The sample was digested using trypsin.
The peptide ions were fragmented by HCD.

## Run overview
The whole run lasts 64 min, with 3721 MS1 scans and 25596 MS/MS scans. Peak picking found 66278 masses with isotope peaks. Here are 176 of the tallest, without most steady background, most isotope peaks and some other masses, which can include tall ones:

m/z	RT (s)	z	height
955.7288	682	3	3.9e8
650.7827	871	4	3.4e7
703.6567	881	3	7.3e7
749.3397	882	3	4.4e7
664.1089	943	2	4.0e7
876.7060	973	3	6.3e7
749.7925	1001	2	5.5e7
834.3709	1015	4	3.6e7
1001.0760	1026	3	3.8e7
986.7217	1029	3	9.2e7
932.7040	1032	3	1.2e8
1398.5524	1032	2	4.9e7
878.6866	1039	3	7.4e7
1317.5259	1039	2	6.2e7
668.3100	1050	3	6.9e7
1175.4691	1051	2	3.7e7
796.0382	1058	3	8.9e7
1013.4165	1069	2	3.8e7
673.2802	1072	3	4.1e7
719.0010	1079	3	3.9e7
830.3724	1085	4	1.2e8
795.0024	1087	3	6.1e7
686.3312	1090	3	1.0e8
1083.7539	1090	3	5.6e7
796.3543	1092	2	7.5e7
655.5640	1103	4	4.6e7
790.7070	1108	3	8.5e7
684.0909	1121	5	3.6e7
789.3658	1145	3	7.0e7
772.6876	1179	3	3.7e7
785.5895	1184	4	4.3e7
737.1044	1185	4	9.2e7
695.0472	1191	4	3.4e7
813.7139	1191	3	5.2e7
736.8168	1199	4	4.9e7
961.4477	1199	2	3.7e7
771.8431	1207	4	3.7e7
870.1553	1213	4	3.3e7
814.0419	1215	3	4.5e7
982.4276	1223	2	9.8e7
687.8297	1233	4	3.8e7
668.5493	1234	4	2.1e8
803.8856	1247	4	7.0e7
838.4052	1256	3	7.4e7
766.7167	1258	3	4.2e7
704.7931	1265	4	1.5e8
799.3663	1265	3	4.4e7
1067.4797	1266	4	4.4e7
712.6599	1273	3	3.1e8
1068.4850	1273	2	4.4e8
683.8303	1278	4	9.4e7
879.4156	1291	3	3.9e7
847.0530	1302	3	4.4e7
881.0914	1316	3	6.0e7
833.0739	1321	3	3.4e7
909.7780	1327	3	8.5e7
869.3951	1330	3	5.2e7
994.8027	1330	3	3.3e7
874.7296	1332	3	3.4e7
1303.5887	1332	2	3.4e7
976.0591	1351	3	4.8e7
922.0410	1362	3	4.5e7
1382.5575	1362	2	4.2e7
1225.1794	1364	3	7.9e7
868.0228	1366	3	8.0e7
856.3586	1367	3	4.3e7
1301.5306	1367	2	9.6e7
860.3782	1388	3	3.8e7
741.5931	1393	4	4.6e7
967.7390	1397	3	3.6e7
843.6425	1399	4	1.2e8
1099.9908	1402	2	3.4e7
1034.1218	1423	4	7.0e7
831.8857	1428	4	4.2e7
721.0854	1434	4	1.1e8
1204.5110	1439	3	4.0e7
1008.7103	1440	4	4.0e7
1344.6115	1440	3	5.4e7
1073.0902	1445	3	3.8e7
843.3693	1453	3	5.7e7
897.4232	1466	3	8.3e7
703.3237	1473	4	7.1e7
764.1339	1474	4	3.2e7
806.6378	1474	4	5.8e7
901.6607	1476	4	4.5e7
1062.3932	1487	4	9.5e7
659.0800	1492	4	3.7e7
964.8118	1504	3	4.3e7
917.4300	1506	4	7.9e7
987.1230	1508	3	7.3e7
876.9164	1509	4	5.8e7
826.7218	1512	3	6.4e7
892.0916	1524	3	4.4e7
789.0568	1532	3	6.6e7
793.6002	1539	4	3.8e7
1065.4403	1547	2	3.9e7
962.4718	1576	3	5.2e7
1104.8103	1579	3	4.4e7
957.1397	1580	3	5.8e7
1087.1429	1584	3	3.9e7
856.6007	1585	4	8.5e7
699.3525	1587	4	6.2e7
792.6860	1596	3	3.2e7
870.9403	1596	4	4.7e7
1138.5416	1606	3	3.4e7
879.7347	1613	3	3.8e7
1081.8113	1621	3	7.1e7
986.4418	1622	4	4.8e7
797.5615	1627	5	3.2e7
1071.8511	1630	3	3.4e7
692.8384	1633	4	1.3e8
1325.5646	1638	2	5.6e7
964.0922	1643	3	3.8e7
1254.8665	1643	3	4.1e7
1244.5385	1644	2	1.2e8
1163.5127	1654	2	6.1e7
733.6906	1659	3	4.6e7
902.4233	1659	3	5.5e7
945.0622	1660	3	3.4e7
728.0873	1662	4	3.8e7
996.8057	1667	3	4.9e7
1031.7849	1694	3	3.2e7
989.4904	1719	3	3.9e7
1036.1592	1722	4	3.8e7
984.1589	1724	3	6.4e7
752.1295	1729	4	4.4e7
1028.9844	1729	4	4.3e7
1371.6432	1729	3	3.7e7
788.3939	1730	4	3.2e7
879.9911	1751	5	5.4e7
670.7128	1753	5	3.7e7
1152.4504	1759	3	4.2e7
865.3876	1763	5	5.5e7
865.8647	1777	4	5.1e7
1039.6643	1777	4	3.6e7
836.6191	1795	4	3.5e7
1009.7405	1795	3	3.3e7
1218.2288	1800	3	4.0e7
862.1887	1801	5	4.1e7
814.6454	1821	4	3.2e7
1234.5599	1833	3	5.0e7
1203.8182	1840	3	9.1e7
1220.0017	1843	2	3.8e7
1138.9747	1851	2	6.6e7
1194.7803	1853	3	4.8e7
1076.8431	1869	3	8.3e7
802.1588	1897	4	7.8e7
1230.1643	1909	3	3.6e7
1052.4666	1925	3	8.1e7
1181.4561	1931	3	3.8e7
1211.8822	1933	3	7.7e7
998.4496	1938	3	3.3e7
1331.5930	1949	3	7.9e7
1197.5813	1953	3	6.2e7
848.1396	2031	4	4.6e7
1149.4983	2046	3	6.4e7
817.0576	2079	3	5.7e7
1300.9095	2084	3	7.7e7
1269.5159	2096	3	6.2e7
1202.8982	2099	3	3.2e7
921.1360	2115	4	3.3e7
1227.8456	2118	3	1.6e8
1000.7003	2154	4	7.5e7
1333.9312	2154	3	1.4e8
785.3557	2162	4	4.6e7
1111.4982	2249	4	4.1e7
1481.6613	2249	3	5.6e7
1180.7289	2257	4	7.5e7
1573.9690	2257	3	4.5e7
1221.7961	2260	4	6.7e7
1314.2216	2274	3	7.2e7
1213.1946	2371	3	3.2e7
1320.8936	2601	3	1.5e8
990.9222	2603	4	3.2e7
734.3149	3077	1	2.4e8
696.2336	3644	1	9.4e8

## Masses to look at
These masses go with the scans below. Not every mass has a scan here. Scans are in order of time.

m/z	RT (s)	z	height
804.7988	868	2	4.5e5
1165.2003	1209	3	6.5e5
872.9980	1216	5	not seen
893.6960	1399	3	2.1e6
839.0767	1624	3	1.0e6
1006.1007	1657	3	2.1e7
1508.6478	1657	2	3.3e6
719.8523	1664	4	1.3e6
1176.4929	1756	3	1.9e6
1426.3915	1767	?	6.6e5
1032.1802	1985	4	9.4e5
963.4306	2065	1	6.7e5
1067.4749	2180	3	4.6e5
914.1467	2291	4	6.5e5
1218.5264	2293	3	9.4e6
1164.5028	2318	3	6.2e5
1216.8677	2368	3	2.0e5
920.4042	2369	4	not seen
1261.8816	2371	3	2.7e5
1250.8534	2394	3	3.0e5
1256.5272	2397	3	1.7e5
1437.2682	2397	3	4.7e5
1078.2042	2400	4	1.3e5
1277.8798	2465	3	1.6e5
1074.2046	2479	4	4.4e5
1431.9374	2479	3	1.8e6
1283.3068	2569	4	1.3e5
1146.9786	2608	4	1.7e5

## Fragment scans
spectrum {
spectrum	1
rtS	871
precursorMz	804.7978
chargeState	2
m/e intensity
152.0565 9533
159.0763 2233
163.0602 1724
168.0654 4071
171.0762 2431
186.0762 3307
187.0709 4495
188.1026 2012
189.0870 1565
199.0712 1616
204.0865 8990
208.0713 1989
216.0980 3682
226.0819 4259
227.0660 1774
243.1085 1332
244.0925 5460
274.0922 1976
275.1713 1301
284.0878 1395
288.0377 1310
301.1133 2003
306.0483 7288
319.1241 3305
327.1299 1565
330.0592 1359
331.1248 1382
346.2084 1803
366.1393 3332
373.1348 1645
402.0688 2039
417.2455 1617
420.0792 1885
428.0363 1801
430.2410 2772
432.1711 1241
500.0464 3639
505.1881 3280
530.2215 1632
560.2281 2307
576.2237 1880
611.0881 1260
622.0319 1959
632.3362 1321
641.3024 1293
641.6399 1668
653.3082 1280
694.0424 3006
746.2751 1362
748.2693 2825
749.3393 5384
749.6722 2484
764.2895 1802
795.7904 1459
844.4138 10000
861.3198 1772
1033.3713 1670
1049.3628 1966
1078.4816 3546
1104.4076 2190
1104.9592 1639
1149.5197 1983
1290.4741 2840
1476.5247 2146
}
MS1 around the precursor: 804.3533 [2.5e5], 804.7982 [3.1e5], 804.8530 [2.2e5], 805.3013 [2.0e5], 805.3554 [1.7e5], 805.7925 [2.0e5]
Leading candidate: TSENQGDEGDAGEGEN (prob. 99%)
Peak labels: 319.1241 = y3; 505.1881 = y5; 576.2237 = y6; 748.2693 = y8; 1049.3628 = y11; 189.0870 = b2; 432.1711 = b4; 560.2281 = b5; 861.3198 = b8; 1033.3713 = b10; 1104.4076 = b11; 1290.4741 = b13; 1476.5247 = b15; 244.0925 = y2-H2O; 301.1133 = y3-H2O; 171.0762 = b2-H2O; 795.7904 = prec-H2O^2; 331.1248 = int(SEN); 373.1348 = int(EGDA)

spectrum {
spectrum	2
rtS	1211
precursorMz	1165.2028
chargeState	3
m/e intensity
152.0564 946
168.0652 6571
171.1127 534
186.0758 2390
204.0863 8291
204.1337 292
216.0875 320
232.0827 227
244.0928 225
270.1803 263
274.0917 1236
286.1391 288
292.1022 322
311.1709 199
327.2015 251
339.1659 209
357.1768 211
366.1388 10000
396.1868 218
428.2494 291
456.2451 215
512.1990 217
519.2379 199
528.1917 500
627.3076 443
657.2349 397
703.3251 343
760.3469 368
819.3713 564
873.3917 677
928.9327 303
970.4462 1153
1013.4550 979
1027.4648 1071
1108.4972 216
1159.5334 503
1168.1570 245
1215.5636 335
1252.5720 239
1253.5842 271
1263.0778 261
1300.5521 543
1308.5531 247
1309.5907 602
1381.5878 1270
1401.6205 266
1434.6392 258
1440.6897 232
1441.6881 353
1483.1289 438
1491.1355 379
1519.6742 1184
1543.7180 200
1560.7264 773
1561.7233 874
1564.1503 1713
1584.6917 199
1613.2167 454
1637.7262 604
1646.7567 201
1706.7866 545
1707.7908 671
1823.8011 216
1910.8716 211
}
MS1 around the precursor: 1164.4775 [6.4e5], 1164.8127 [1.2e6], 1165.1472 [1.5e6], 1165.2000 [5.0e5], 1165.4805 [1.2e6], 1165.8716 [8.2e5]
Leading candidate: not identified

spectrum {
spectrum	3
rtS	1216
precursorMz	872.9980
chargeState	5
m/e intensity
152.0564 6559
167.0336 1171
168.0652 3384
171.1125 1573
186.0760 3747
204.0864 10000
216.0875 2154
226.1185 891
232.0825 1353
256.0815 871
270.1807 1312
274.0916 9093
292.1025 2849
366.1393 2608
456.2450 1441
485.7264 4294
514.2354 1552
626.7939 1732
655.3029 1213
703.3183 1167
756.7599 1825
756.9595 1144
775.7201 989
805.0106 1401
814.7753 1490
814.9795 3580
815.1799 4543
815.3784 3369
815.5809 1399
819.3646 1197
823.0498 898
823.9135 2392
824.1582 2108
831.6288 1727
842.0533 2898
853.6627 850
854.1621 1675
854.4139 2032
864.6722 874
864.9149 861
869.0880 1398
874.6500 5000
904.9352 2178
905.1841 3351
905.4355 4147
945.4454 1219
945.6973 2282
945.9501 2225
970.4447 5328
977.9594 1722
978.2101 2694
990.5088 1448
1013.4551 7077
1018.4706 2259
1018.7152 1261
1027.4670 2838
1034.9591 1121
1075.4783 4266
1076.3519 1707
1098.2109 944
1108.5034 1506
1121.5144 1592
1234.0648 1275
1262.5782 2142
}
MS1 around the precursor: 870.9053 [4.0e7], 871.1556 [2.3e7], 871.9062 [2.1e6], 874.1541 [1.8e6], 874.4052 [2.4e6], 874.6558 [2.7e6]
Leading candidate: unidentified

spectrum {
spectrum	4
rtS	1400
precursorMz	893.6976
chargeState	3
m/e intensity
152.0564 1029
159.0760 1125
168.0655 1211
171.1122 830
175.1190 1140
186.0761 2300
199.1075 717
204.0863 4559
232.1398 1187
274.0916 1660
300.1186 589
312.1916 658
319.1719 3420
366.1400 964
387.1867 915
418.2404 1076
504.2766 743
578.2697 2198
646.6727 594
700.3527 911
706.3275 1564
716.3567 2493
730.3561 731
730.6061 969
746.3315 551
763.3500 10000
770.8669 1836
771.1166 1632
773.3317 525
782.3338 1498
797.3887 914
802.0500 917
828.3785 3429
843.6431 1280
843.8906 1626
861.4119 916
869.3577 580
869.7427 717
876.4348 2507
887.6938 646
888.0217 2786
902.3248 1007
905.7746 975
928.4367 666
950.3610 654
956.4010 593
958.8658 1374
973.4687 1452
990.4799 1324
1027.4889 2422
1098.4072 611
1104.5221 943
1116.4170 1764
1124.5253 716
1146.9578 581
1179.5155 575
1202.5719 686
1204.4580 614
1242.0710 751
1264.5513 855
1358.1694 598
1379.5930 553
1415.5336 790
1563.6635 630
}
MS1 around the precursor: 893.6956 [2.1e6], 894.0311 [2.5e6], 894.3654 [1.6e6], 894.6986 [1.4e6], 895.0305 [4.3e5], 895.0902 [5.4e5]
Leading candidate: TGLDC(+57.02)GQHSC(+57.02)PSDC(+57.02)NNLGQC(+57.02)VSGR (prob. 99%)
Peak labels: 175.1190 = y1; 232.1398 = y2; 319.1719 = y3; 418.2404 = y4; 578.2697 = y5; 706.3275 = y6; 763.3500 = y7; 876.4348 = y8; 990.4799 = y9; 1104.5221 = y10; 1264.5513 = y11; 1379.5930 = y12; 1563.6635 = y14; 782.3338 = y14^2; 1146.9578 = y20^2; 1204.4580 = y21^2; 159.0760 = b2; 387.1867 = b4; 869.3577 = b8; 1116.4170 = b10; 1415.5336 = b13; 902.3248 = b16^2; 958.8658 = b17^2; 746.3315 = y7-NH3; 773.3317 = y14-H2O^2; 1098.4072 = b10-H2O; 950.3610 = b17-NH3^2; 887.6938 = prec-H2O^3; 888.0217 = prec-NH3^3; 171.1122 = int(GL); 300.1186 = int(PSD)

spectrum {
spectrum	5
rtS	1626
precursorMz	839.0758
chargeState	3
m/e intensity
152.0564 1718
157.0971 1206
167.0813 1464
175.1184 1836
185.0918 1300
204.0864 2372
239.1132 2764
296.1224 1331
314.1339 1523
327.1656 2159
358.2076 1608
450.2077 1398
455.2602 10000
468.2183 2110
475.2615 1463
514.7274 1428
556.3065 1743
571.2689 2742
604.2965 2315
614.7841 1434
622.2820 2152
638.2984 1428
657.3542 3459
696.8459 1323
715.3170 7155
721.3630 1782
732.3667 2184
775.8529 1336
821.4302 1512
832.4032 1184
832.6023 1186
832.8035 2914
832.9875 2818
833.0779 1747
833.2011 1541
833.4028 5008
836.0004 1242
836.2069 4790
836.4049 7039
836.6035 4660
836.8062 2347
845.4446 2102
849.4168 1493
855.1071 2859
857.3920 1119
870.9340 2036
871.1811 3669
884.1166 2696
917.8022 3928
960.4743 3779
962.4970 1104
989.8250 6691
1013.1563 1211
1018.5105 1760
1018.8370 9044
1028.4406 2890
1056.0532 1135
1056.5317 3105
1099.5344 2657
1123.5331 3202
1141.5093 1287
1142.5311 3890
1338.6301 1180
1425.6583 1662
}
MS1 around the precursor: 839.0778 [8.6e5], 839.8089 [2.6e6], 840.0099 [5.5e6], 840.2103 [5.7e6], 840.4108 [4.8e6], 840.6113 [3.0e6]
Leading candidate: THTQPGVQLQSNTYDLQESNVR (prob. 99%)
Peak labels: 175.1184 = y1; 475.2615 = y4; 604.2965 = y5; 732.3667 = y6; 845.4446 = y7; 960.4743 = y8; 1123.5331 = y9; 1338.6301 = y11; 1425.6583 = y12; 239.1132 = b2; 468.2183 = b4; 721.3630 = b7; 849.4168 = b8; 962.4970 = b9; 696.8459 = b13^2; 450.2077 = b4-H2O; 832.4032 = b8-NH3; 833.0779 = prec-H2O^3; 833.4028 = prec-NH3^3; 327.1656 = int(TQP)

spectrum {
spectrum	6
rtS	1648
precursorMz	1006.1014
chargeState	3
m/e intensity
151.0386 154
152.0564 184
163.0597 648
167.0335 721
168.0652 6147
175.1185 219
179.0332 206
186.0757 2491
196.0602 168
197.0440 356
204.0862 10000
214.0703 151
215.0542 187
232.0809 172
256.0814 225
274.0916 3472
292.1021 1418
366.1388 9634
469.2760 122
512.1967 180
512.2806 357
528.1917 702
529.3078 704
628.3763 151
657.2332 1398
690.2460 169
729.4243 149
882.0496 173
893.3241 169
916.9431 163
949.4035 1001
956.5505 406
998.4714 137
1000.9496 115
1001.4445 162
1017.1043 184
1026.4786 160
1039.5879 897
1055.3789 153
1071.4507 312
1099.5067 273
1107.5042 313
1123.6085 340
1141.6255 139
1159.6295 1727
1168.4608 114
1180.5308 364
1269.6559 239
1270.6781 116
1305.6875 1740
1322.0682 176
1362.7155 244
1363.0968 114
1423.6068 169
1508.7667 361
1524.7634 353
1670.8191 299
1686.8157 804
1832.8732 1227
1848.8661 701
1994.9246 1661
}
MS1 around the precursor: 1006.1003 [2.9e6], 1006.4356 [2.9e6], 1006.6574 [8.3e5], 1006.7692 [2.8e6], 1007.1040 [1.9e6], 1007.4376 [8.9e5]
Leading candidate: N(+2059.73)LTVPGSLR (prob. 90%)
Peak labels: 175.1185 = y1; 529.3078 = y5; 628.3763 = y6; 729.4243 = y7; 512.2806 = y5-NH3; 168.0652 = HexNAc-2H2O oxonium; 186.0757 = HexNAc-H2O oxonium; 204.0862 = HexNAc oxonium; 274.0916 = NeuAc-H2O oxonium; 292.1021 = NeuAc oxonium; 366.1388 = HexHexNAc oxonium; 512.1967 = HexHexNAcFuc oxonium; 528.1917 = Hex2HexNAc oxonium; 657.2332 = HexHexNAcNeuAc oxonium; 956.5505 = Y0; 1159.6295 = Y1; 1305.6875 = Y1+Fuc; 1362.7155 = Y2; 1508.7667 = Y2+Fuc; 1524.7634 = Y3; 1686.8157 = Y4; 1848.8661 = Y5

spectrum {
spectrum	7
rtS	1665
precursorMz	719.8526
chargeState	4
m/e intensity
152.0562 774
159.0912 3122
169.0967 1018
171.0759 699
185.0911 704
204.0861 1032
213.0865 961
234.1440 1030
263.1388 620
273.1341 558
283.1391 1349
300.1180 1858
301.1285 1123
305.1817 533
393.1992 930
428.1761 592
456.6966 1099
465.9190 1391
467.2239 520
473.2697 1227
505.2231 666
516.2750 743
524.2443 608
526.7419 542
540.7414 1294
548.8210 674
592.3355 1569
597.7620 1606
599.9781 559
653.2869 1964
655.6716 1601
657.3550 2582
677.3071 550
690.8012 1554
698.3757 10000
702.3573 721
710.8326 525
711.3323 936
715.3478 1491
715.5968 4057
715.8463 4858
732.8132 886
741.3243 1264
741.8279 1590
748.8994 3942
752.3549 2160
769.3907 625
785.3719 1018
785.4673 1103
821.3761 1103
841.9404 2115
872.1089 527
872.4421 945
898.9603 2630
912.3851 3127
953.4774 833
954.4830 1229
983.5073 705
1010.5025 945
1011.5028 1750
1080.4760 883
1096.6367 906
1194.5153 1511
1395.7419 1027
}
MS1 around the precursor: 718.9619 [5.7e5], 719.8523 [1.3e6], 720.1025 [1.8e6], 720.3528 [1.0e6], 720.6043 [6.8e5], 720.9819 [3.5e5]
Leading candidate: VETHGEVC(+57.02)PANWTPDSPTIKPSPAASK (prob. 99%)
Peak labels: 234.1440 = y2; 305.1817 = y3; 473.2697 = y5; 657.3550 = y7; 1096.6367 = y11; 548.8210 = y11^2; 592.3355 = y12^2; 1395.7419 = y14; 698.3757 = y14^2; 465.9190 = y14^3; 748.8994 = y15^2; 841.9404 = y16^2; 898.9603 = y17^2; 655.6716 = y19^3; 467.2239 = b4; 524.2443 = b5; 653.2869 = b6; 752.3549 = b7; 912.3851 = b8; 456.6966 = b8^2; 505.2231 = b9^2; 1080.4760 = b10; 540.7414 = b10^2; 1194.5153 = b11; 597.7620 = b11^2; 690.8012 = b12^2; 741.3243 = b13^2; 732.8132 = b13-NH3^2; 715.3478 = prec-H2O^4; 715.5968 = prec-NH3^4; 169.0967 = int(PA); 185.0911 = int(SP); 213.0865 = int(PD); 273.1341 = int(NW-CO); 283.1391 = int(PAN); 300.1180 = int(PDS); 301.1285 = int(NW); 159.0912 = W immonium; 715.8463 = prec-NH3^4 13C; 741.8279 = b13^2 13C

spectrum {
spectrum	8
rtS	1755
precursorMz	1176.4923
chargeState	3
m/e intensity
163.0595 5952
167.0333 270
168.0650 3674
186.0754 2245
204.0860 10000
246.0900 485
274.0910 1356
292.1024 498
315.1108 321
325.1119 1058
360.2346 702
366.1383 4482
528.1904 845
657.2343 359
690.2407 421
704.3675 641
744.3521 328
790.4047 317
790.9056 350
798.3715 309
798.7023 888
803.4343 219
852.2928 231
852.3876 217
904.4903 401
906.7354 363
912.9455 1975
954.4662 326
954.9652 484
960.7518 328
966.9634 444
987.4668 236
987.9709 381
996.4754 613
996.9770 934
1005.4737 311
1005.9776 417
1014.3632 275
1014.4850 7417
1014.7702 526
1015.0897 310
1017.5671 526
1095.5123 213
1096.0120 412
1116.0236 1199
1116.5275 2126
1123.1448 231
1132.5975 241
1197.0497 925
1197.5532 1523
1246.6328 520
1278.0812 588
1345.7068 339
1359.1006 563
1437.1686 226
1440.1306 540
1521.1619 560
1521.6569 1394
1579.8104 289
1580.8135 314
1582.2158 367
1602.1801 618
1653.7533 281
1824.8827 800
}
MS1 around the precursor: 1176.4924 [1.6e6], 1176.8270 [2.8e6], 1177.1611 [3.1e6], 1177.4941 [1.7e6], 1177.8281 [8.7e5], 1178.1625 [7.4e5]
Leading candidate: NMSFVNDLTVTQDGRK with an N-glycan of about 1703 Da, composition not settled (prob. 90%)
Peak labels: 360.2346 = y3; 704.3675 = y6; 803.4343 = y7; 904.4903 = y8; 1017.5671 = y9; 1132.5975 = y10; 1246.6328 = y11; 1345.7068 = y12; 1579.8104 = y14; 790.4047 = y14^2; 246.0900 = b2; 315.1108 = b3-H2O; 168.0650 = HexNAc-2H2O oxonium; 186.0754 = HexNAc-H2O oxonium; 204.0860 = HexNAc oxonium; 366.1383 = HexHexNAc oxonium; 528.1904 = Hex2HexNAc oxonium; 744.3521 = Y2^3; 798.3715 = Y3^3; 852.3876 = Y4^3; 912.9455 = Y0^2; 1014.4850 = Y1^2; 1116.0236 = Y2^2; 1197.0497 = Y3^2; 1278.0812 = Y4^2; 1359.1006 = Y5^2; 1824.8827 = Y0; 790.9056 = y14^2 13C; 1116.5275 = Y2^2 13C; 1197.5532 = Y3^2 13C; 1580.8135 = y14 13C

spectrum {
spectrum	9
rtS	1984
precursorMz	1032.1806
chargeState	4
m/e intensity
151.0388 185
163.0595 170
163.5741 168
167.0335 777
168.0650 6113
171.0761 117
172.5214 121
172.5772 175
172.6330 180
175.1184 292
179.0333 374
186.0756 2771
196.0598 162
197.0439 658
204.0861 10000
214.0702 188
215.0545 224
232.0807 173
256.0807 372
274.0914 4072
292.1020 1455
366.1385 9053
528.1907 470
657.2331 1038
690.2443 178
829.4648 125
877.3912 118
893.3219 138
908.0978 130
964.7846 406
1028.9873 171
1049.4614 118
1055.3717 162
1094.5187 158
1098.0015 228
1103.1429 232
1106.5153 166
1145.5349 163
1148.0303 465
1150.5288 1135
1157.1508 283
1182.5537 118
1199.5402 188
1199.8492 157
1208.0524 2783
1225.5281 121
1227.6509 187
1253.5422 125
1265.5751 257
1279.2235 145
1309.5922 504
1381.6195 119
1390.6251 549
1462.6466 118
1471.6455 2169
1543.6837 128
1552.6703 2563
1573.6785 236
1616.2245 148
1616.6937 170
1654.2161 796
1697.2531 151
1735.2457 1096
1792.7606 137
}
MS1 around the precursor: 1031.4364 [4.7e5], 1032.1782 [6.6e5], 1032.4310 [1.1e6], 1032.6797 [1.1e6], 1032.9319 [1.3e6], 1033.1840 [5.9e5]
Leading candidate: unknown

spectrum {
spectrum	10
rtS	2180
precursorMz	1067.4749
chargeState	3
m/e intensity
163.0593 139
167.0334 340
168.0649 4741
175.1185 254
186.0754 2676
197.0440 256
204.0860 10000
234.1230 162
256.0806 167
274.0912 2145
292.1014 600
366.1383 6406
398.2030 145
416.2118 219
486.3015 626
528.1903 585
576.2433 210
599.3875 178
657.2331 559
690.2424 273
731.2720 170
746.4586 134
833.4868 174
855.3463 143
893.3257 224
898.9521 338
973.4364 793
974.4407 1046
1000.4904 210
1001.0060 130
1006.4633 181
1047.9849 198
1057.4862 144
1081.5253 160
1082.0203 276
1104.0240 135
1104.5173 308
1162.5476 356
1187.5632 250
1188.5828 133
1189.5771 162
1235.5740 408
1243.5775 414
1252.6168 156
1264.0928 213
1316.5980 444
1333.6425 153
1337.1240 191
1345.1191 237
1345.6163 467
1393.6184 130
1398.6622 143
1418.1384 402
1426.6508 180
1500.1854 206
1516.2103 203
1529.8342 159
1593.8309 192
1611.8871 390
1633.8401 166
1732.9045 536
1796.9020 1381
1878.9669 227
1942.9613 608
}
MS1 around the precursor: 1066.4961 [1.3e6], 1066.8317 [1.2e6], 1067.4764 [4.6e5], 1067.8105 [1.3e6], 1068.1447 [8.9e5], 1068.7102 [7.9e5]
Leading candidate: no reliable match

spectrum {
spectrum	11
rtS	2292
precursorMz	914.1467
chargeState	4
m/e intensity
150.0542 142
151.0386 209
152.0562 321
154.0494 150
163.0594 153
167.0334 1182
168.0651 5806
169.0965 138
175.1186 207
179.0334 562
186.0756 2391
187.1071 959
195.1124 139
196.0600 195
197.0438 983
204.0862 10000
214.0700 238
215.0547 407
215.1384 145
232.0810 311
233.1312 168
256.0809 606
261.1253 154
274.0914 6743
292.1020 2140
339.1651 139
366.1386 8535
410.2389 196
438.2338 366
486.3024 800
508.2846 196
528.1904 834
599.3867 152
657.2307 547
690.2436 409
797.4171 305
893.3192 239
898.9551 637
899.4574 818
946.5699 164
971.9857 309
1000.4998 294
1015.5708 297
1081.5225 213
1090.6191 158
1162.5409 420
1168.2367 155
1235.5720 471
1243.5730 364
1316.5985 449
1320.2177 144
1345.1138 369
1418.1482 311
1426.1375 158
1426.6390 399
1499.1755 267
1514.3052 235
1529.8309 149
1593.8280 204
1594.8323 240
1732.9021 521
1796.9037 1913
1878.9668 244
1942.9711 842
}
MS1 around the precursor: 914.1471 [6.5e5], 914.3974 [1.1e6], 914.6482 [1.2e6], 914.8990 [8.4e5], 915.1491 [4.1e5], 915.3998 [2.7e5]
Leading candidate: M(+15.99)IEN(+2059.73)GSLSFLPTLR (prob. 90%)
Peak labels: 175.1186 = y1; 486.3024 = y4; 599.3867 = y5; 946.5699 = y8; 1090.6191 = y10; 261.1253 = b2; 233.1312 = a2; 168.0651 = HexNAc-2H2O oxonium; 186.0756 = HexNAc-H2O oxonium; 204.0862 = HexNAc oxonium; 274.0914 = NeuAc-H2O oxonium; 292.1020 = NeuAc oxonium; 366.1386 = HexHexNAc oxonium; 528.1904 = Hex2HexNAc oxonium; 657.2307 = HexHexNAcNeuAc oxonium; 797.4171 = Y0^2; 898.9551 = Y1^2; 971.9857 = Y1+Fuc^2; 1000.4998 = Y2^2; 1081.5225 = Y3^2; 1162.5409 = Y4^2; 1243.5730 = Y5^2; 1593.8280 = Y0; 1796.9037 = Y1; 1942.9711 = Y1+Fuc; 215.1384 = int(TL); 899.4574 = Y1^2 13C; 1594.8323 = Y0 13C

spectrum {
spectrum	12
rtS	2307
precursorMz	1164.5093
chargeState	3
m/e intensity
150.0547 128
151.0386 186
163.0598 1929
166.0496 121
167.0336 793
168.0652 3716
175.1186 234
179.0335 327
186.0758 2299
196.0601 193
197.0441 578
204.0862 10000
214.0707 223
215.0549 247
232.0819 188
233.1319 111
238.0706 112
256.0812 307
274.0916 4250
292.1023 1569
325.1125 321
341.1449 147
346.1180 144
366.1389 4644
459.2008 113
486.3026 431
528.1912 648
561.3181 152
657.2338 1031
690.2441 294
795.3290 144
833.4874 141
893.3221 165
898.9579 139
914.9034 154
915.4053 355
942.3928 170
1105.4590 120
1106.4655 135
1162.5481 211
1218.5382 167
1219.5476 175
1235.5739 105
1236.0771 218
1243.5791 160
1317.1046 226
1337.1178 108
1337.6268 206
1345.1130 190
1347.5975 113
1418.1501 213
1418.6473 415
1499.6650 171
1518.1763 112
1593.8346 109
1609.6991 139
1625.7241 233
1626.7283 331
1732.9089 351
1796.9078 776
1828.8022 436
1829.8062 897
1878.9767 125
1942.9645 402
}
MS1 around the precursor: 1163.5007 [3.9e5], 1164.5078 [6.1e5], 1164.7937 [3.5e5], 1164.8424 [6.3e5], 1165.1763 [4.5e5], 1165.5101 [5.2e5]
Leading candidate: M(+15.99)IEN(+1897.68)GSLSFLPTLR (prob. 90%)
Peak labels: 175.1186 = y1; 486.3026 = y4; 833.4874 = y7; 233.1319 = a2; 168.0652 = HexNAc-2H2O oxonium; 186.0758 = HexNAc-H2O oxonium; 204.0862 = HexNAc oxonium; 274.0916 = NeuAc-H2O oxonium; 292.1023 = NeuAc oxonium; 366.1389 = HexHexNAc oxonium; 528.1912 = Hex2HexNAc oxonium; 657.2338 = HexHexNAcNeuAc oxonium; 898.9579 = Y1^2; 1162.5481 = Y4^2; 1243.5791 = Y5^2; 1593.8346 = Y0; 1796.9078 = Y1; 1942.9645 = Y1+Fuc

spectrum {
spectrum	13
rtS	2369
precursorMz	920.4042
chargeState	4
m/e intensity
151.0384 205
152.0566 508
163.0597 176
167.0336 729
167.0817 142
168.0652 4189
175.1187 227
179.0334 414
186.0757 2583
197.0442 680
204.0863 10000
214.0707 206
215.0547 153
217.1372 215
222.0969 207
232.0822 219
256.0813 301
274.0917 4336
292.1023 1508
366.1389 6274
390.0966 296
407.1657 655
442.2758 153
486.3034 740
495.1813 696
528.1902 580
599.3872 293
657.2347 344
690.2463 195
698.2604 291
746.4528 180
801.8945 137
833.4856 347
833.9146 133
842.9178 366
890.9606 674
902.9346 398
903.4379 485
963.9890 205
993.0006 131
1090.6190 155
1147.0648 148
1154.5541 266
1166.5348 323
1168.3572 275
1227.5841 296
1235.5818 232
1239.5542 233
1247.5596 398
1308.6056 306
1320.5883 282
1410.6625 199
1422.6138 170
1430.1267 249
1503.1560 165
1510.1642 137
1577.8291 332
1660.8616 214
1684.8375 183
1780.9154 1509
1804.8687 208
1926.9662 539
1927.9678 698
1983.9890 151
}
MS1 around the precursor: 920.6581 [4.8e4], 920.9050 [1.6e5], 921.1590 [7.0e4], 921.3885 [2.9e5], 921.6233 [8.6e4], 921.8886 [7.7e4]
Leading candidate: MIEN(+2100.76)GSLSFLPTLR (prob. 90%)
Peak labels: 175.1187 = y1; 486.3034 = y4; 599.3872 = y5; 746.4528 = y6; 833.4856 = y7; 1090.6190 = y10; 217.1372 = a2; 168.0652 = HexNAc-2H2O oxonium; 186.0757 = HexNAc-H2O oxonium; 204.0863 = HexNAc oxonium; 274.0917 = NeuAc-H2O oxonium; 292.1023 = NeuAc oxonium; 366.1389 = HexHexNAc oxonium; 528.1902 = Hex2HexNAc oxonium; 657.2347 = HexHexNAcNeuAc oxonium; 890.9606 = Y1^2; 963.9890 = Y1+Fuc^2; 1154.5541 = Y4^2; 1235.5818 = Y5^2; 1577.8291 = Y0; 1780.9154 = Y1; 1926.9662 = Y1+Fuc; 1983.9890 = Y2; 1927.9678 = Y1+Fuc 13C

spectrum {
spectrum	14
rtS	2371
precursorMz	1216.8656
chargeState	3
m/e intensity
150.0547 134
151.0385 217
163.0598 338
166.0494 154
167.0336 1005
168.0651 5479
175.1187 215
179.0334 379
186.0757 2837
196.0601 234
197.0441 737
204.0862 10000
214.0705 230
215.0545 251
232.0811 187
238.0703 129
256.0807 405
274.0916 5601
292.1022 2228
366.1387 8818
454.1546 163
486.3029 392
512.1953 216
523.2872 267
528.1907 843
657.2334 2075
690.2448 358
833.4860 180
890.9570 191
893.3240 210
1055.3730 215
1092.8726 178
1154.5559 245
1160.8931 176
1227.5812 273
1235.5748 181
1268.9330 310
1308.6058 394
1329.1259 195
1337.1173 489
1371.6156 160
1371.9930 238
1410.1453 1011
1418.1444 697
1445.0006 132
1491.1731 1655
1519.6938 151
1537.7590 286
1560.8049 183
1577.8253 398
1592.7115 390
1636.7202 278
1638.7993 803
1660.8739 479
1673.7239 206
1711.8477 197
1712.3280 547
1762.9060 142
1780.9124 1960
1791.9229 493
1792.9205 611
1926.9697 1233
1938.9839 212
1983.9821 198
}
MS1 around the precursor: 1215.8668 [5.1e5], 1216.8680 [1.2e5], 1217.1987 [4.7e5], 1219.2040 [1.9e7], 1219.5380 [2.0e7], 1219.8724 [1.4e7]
Leading candidate: no peptide assigned

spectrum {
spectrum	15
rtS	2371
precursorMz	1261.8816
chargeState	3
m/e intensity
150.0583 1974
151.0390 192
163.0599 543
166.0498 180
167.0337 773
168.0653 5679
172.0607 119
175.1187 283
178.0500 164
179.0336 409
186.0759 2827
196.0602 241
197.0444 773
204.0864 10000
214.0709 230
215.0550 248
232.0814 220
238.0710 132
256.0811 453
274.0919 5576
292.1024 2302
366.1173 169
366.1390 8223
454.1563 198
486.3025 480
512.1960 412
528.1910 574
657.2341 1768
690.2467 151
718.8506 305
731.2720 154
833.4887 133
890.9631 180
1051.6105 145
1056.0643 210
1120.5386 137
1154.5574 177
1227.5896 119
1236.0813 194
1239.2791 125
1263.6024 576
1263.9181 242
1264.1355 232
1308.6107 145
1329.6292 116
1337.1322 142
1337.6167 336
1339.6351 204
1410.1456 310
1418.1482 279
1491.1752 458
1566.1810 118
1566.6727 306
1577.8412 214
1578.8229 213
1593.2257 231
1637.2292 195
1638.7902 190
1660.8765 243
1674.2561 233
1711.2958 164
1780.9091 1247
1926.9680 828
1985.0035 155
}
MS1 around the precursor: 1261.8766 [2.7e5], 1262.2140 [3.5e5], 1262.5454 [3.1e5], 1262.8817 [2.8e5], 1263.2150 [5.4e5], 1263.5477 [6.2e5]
Leading candidate: MIENGSLSFLPTLR carrying about 2206 Da of N-glycan of unsettled composition (prob. 90%)
Peak labels: 175.1187 = y1; 486.3025 = y4; 833.4887 = y7; 168.0653 = HexNAc-2H2O oxonium; 186.0759 = HexNAc-H2O oxonium; 204.0864 = HexNAc oxonium; 274.0919 = NeuAc-H2O oxonium; 292.1024 = NeuAc oxonium; 366.1390 = HexHexNAc oxonium; 512.1960 = HexHexNAcFuc oxonium; 528.1910 = Hex2HexNAc oxonium; 657.2341 = HexHexNAcNeuAc oxonium; 890.9631 = Y1^2; 1154.5574 = Y4^2; 1577.8412 = Y0; 1780.9091 = Y1; 1926.9680 = Y1+Fuc

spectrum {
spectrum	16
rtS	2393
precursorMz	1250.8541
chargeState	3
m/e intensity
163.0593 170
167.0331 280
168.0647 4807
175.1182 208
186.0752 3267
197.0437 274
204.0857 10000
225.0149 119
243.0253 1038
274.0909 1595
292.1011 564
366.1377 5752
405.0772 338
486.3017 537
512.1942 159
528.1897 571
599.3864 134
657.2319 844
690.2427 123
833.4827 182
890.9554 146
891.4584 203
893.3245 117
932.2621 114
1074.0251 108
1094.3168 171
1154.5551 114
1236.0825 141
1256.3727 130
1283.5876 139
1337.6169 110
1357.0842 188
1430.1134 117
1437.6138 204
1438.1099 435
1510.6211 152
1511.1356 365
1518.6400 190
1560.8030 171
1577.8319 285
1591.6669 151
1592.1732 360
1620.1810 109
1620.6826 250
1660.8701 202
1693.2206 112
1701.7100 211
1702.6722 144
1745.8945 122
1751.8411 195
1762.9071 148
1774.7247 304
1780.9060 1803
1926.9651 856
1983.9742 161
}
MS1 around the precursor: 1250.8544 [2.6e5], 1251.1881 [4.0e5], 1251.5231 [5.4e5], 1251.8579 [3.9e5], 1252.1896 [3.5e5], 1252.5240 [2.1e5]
Leading candidate: MIENGSLSFLPTLR with an N-glycan of about 2173 Da, composition not settled (prob. 90%)
Peak labels: 175.1182 = y1; 486.3017 = y4; 599.3864 = y5; 833.4827 = y7; 168.0647 = HexNAc-2H2O oxonium; 186.0752 = HexNAc-H2O oxonium; 204.0857 = HexNAc oxonium; 366.1377 = HexHexNAc oxonium; 512.1942 = HexHexNAcFuc oxonium; 528.1897 = Hex2HexNAc oxonium; 890.9554 = Y1^2; 1154.5551 = Y4^2; 1577.8319 = Y0; 1780.9060 = Y1; 1926.9651 = Y1+Fuc; 1983.9742 = Y2; 891.4584 = Y1^2 13C

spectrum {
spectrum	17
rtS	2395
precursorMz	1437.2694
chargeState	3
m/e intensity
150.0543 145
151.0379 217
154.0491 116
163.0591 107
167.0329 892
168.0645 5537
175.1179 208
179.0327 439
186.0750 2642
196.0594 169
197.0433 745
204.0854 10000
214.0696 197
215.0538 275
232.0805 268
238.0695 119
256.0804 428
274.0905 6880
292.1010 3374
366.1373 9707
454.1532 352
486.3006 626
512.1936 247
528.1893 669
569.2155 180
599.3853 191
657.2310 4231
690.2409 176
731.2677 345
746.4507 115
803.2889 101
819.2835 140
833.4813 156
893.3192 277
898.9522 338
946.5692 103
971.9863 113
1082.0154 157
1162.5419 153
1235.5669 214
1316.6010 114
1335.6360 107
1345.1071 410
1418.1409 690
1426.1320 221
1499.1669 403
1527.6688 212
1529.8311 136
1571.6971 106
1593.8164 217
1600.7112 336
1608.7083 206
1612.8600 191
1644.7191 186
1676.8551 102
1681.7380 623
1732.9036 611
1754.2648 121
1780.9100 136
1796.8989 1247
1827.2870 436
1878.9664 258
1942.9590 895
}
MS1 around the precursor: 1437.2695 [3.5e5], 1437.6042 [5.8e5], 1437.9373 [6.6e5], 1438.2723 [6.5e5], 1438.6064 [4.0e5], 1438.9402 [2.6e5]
Leading candidate: M(+15.99)IEN(+2715.96)GSLSFLPTLR (prob. 90%)
Peak labels: 175.1179 = y1; 486.3006 = y4; 599.3853 = y5; 746.4507 = y6; 833.4813 = y7; 946.5692 = y8; 168.0645 = HexNAc-2H2O oxonium; 186.0750 = HexNAc-H2O oxonium; 204.0854 = HexNAc oxonium; 274.0905 = NeuAc-H2O oxonium; 292.1010 = NeuAc oxonium; 366.1373 = HexHexNAc oxonium; 512.1936 = HexHexNAcFuc oxonium; 528.1893 = Hex2HexNAc oxonium; 657.2310 = HexHexNAcNeuAc oxonium; 898.9522 = Y1^2; 971.9863 = Y1+Fuc^2; 1162.5419 = Y4^2; 1593.8164 = Y0; 1796.8989 = Y1; 1942.9590 = Y1+Fuc

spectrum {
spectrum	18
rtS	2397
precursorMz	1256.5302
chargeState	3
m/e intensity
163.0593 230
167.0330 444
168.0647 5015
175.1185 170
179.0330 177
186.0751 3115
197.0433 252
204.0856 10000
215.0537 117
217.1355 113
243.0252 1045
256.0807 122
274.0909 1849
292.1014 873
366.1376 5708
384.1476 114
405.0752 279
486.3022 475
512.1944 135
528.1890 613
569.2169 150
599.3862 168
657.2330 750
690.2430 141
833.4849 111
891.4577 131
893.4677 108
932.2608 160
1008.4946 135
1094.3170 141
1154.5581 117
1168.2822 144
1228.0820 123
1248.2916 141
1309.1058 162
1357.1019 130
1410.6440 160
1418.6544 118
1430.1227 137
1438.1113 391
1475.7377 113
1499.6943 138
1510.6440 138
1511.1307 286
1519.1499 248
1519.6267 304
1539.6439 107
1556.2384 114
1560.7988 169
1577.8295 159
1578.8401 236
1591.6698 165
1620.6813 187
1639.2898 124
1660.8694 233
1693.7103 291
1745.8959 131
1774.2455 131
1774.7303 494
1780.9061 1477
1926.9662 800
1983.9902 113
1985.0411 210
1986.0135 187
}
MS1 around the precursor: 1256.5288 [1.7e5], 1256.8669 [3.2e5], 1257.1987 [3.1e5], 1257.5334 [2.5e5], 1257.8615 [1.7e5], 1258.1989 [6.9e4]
Leading candidate: MIENGSLSFLPTLR carrying about 2189 Da of N-glycan of unsettled composition, taking the precursor as the M+1 isotope peak (prob. 90%)
Peak labels: 175.1185 = y1; 486.3022 = y4; 599.3862 = y5; 833.4849 = y7; 217.1355 = a2; 168.0647 = HexNAc-2H2O oxonium; 186.0751 = HexNAc-H2O oxonium; 204.0856 = HexNAc oxonium; 366.1376 = HexHexNAc oxonium; 528.1890 = Hex2HexNAc oxonium; 1154.5581 = Y4^2; 1577.8295 = Y0; 1780.9061 = Y1; 1983.9902 = Y2; 1578.8401 = Y0 13C

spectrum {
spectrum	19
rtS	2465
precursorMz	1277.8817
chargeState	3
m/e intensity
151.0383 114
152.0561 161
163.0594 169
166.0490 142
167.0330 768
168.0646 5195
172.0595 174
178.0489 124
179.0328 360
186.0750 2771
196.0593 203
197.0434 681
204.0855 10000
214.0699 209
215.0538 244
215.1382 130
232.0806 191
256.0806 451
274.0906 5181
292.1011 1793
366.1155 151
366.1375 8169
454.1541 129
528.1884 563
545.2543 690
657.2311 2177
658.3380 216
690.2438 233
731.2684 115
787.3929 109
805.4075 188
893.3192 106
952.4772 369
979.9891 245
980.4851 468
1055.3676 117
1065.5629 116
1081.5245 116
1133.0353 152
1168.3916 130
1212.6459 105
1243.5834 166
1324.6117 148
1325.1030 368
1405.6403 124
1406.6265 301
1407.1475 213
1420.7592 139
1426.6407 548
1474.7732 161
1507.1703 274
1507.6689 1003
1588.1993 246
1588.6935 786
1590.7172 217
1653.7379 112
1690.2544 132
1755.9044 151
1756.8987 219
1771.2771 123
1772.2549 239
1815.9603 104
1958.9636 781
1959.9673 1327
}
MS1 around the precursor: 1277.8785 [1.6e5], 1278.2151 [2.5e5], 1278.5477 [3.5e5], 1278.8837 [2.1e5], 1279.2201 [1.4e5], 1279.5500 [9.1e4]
Leading candidate: YLGN(+2075.73)ATAIFFLPDEGK (prob. 90%)
Peak labels: 545.2543 = y5; 658.3380 = y6; 805.4075 = y7; 952.4772 = y8; 1065.5629 = y9; 787.3929 = b8-NH3; 1081.5245 = b10-NH3; 168.0646 = HexNAc-2H2O oxonium; 186.0750 = HexNAc-H2O oxonium; 204.0855 = HexNAc oxonium; 274.0906 = NeuAc-H2O oxonium; 292.1011 = NeuAc oxonium; 366.1375 = HexHexNAc oxonium; 528.1884 = Hex2HexNAc oxonium; 657.2311 = HexHexNAcNeuAc oxonium; 979.9891 = Y1^2; 1243.5834 = Y4^2; 1324.6117 = Y5^2; 1755.9044 = Y0; 1958.9636 = Y1; 980.4851 = Y1^2 13C; 1325.1030 = Y5^2 13C; 1756.8987 = Y0 13C; 1959.9673 = Y1 13C

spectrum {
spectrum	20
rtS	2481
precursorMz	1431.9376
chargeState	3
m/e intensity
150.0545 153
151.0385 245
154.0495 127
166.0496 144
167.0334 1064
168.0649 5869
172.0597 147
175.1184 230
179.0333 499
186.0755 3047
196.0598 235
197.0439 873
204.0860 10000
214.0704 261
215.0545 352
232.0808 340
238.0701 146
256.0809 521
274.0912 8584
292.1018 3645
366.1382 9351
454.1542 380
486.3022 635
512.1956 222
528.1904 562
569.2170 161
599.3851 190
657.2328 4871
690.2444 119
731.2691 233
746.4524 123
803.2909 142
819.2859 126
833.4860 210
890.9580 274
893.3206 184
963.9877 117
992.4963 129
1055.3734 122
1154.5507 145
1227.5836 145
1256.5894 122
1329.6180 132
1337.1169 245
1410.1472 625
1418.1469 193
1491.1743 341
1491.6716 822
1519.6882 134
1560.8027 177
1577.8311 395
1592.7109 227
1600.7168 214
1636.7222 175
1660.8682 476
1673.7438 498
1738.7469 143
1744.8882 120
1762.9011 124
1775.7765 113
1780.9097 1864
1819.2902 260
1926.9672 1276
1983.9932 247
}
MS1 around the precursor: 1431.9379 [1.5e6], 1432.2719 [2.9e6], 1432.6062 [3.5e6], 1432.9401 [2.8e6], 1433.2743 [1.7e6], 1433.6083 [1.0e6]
Leading candidate: MIEN(+2715.96)GSLSFLPTLR (prob. 90%)
Peak labels: 175.1184 = y1; 486.3022 = y4; 599.3851 = y5; 746.4524 = y6; 833.4860 = y7; 168.0649 = HexNAc-2H2O oxonium; 186.0755 = HexNAc-H2O oxonium; 204.0860 = HexNAc oxonium; 274.0912 = NeuAc-H2O oxonium; 292.1018 = NeuAc oxonium; 366.1382 = HexHexNAc oxonium; 512.1956 = HexHexNAcFuc oxonium; 528.1904 = Hex2HexNAc oxonium; 657.2328 = HexHexNAcNeuAc oxonium; 890.9580 = Y1^2; 963.9877 = Y1+Fuc^2; 992.4963 = Y2^2; 1154.5507 = Y4^2; 1577.8311 = Y0; 1780.9097 = Y1; 1926.9672 = Y1+Fuc; 1983.9932 = Y2

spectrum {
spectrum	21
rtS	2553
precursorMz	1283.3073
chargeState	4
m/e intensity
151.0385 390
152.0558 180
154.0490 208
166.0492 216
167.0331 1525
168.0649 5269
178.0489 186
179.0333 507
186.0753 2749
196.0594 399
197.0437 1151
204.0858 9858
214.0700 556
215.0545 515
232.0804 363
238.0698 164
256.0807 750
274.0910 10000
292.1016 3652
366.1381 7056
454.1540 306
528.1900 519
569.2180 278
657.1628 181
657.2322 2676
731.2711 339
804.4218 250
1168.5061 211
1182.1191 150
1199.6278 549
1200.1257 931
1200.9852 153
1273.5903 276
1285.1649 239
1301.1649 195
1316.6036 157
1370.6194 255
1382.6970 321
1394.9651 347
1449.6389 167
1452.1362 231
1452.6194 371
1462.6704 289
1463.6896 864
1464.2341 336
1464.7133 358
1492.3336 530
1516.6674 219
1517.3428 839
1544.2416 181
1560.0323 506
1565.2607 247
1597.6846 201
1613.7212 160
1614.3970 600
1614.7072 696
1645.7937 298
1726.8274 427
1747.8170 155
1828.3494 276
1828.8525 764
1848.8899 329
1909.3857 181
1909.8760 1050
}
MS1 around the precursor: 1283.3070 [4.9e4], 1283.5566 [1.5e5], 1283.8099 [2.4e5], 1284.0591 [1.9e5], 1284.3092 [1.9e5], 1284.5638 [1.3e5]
Leading candidate: no confident match

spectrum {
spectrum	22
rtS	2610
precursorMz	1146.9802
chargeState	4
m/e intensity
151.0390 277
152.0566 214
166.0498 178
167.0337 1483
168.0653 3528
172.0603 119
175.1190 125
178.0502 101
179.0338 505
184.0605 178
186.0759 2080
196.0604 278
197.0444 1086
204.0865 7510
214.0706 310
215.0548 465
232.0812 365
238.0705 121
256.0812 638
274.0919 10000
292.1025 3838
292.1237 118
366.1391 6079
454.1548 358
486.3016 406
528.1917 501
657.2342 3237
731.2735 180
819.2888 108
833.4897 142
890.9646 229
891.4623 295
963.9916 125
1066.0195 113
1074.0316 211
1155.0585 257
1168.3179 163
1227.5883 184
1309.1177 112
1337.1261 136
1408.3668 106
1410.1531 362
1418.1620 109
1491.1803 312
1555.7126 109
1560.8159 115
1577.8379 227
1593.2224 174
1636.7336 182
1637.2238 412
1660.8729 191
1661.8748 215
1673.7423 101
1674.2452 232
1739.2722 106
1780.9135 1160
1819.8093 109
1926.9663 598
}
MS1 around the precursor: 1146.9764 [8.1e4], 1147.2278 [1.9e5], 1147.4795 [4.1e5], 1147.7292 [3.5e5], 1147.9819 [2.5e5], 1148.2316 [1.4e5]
Leading candidate: MIEN(+3007.06)GSLSFLPTLR (prob. 90%)
Peak labels: 175.1190 = y1; 486.3016 = y4; 833.4897 = y7; 168.0653 = HexNAc-2H2O oxonium; 186.0759 = HexNAc-H2O oxonium; 204.0865 = HexNAc oxonium; 274.0919 = NeuAc-H2O oxonium; 292.1025 = NeuAc oxonium; 366.1391 = HexHexNAc oxonium; 528.1917 = Hex2HexNAc oxonium; 657.2342 = HexHexNAcNeuAc oxonium; 890.9646 = Y1^2; 963.9916 = Y1+Fuc^2; 1577.8379 = Y0; 1780.9135 = Y1; 1926.9663 = Y1+Fuc; 891.4623 = Y1^2 13C

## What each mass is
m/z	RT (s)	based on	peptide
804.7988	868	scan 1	TSENQGDEGDAGEGEN
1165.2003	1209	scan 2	not assigned
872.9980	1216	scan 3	not assigned
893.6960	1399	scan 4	TGLDC(+57.02)GQHSC(+57.02)PSDC(+57.02)NNLGQC(+57.02)VSGR
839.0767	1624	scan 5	THTQPGVQLQSNTYDLQESNVR
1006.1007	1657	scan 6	N(+2059.73)LTVPGSLR
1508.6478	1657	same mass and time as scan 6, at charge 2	N(+2059.73)LTVPGSLR
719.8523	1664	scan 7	VETHGEVC(+57.02)PANWTPDSPTIKPSPAASK
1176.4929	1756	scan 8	NMSFVNDLTVTQDGRK carrying about 1703 Da of N-glycan of unsettled composition
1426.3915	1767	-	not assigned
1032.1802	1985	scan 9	not assigned
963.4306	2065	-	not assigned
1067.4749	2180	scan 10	not assigned
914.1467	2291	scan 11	M(+15.99)IEN(+2059.73)GSLSFLPTLR
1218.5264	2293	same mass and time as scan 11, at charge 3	M(+15.99)IEN(+2059.73)GSLSFLPTLR
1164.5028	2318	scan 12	M(+15.99)IEN(+1897.68)GSLSFLPTLR
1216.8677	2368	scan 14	not assigned
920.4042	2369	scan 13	MIEN(+2100.76)GSLSFLPTLR
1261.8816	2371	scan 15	MIENGSLSFLPTLR plus an N-glycan near 2206 Da; its composition is open
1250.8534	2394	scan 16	MIENGSLSFLPTLR, glycosylated (about 2173 Da of glycan, composition uncertain)
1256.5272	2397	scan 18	MIENGSLSFLPTLR, glycosylated (about 2189 Da of glycan, composition uncertain), taking the precursor as the M+1 isotope peak
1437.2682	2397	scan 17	M(+15.99)IEN(+2715.96)GSLSFLPTLR
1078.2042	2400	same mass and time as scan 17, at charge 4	M(+15.99)IEN(+2715.96)GSLSFLPTLR
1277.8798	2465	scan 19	YLGN(+2075.73)ATAIFFLPDEGK
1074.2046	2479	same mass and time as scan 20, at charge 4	MIEN(+2715.96)GSLSFLPTLR
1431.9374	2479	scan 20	MIEN(+2715.96)GSLSFLPTLR
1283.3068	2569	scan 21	not assigned
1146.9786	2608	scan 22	MIEN(+3007.06)GSLSFLPTLR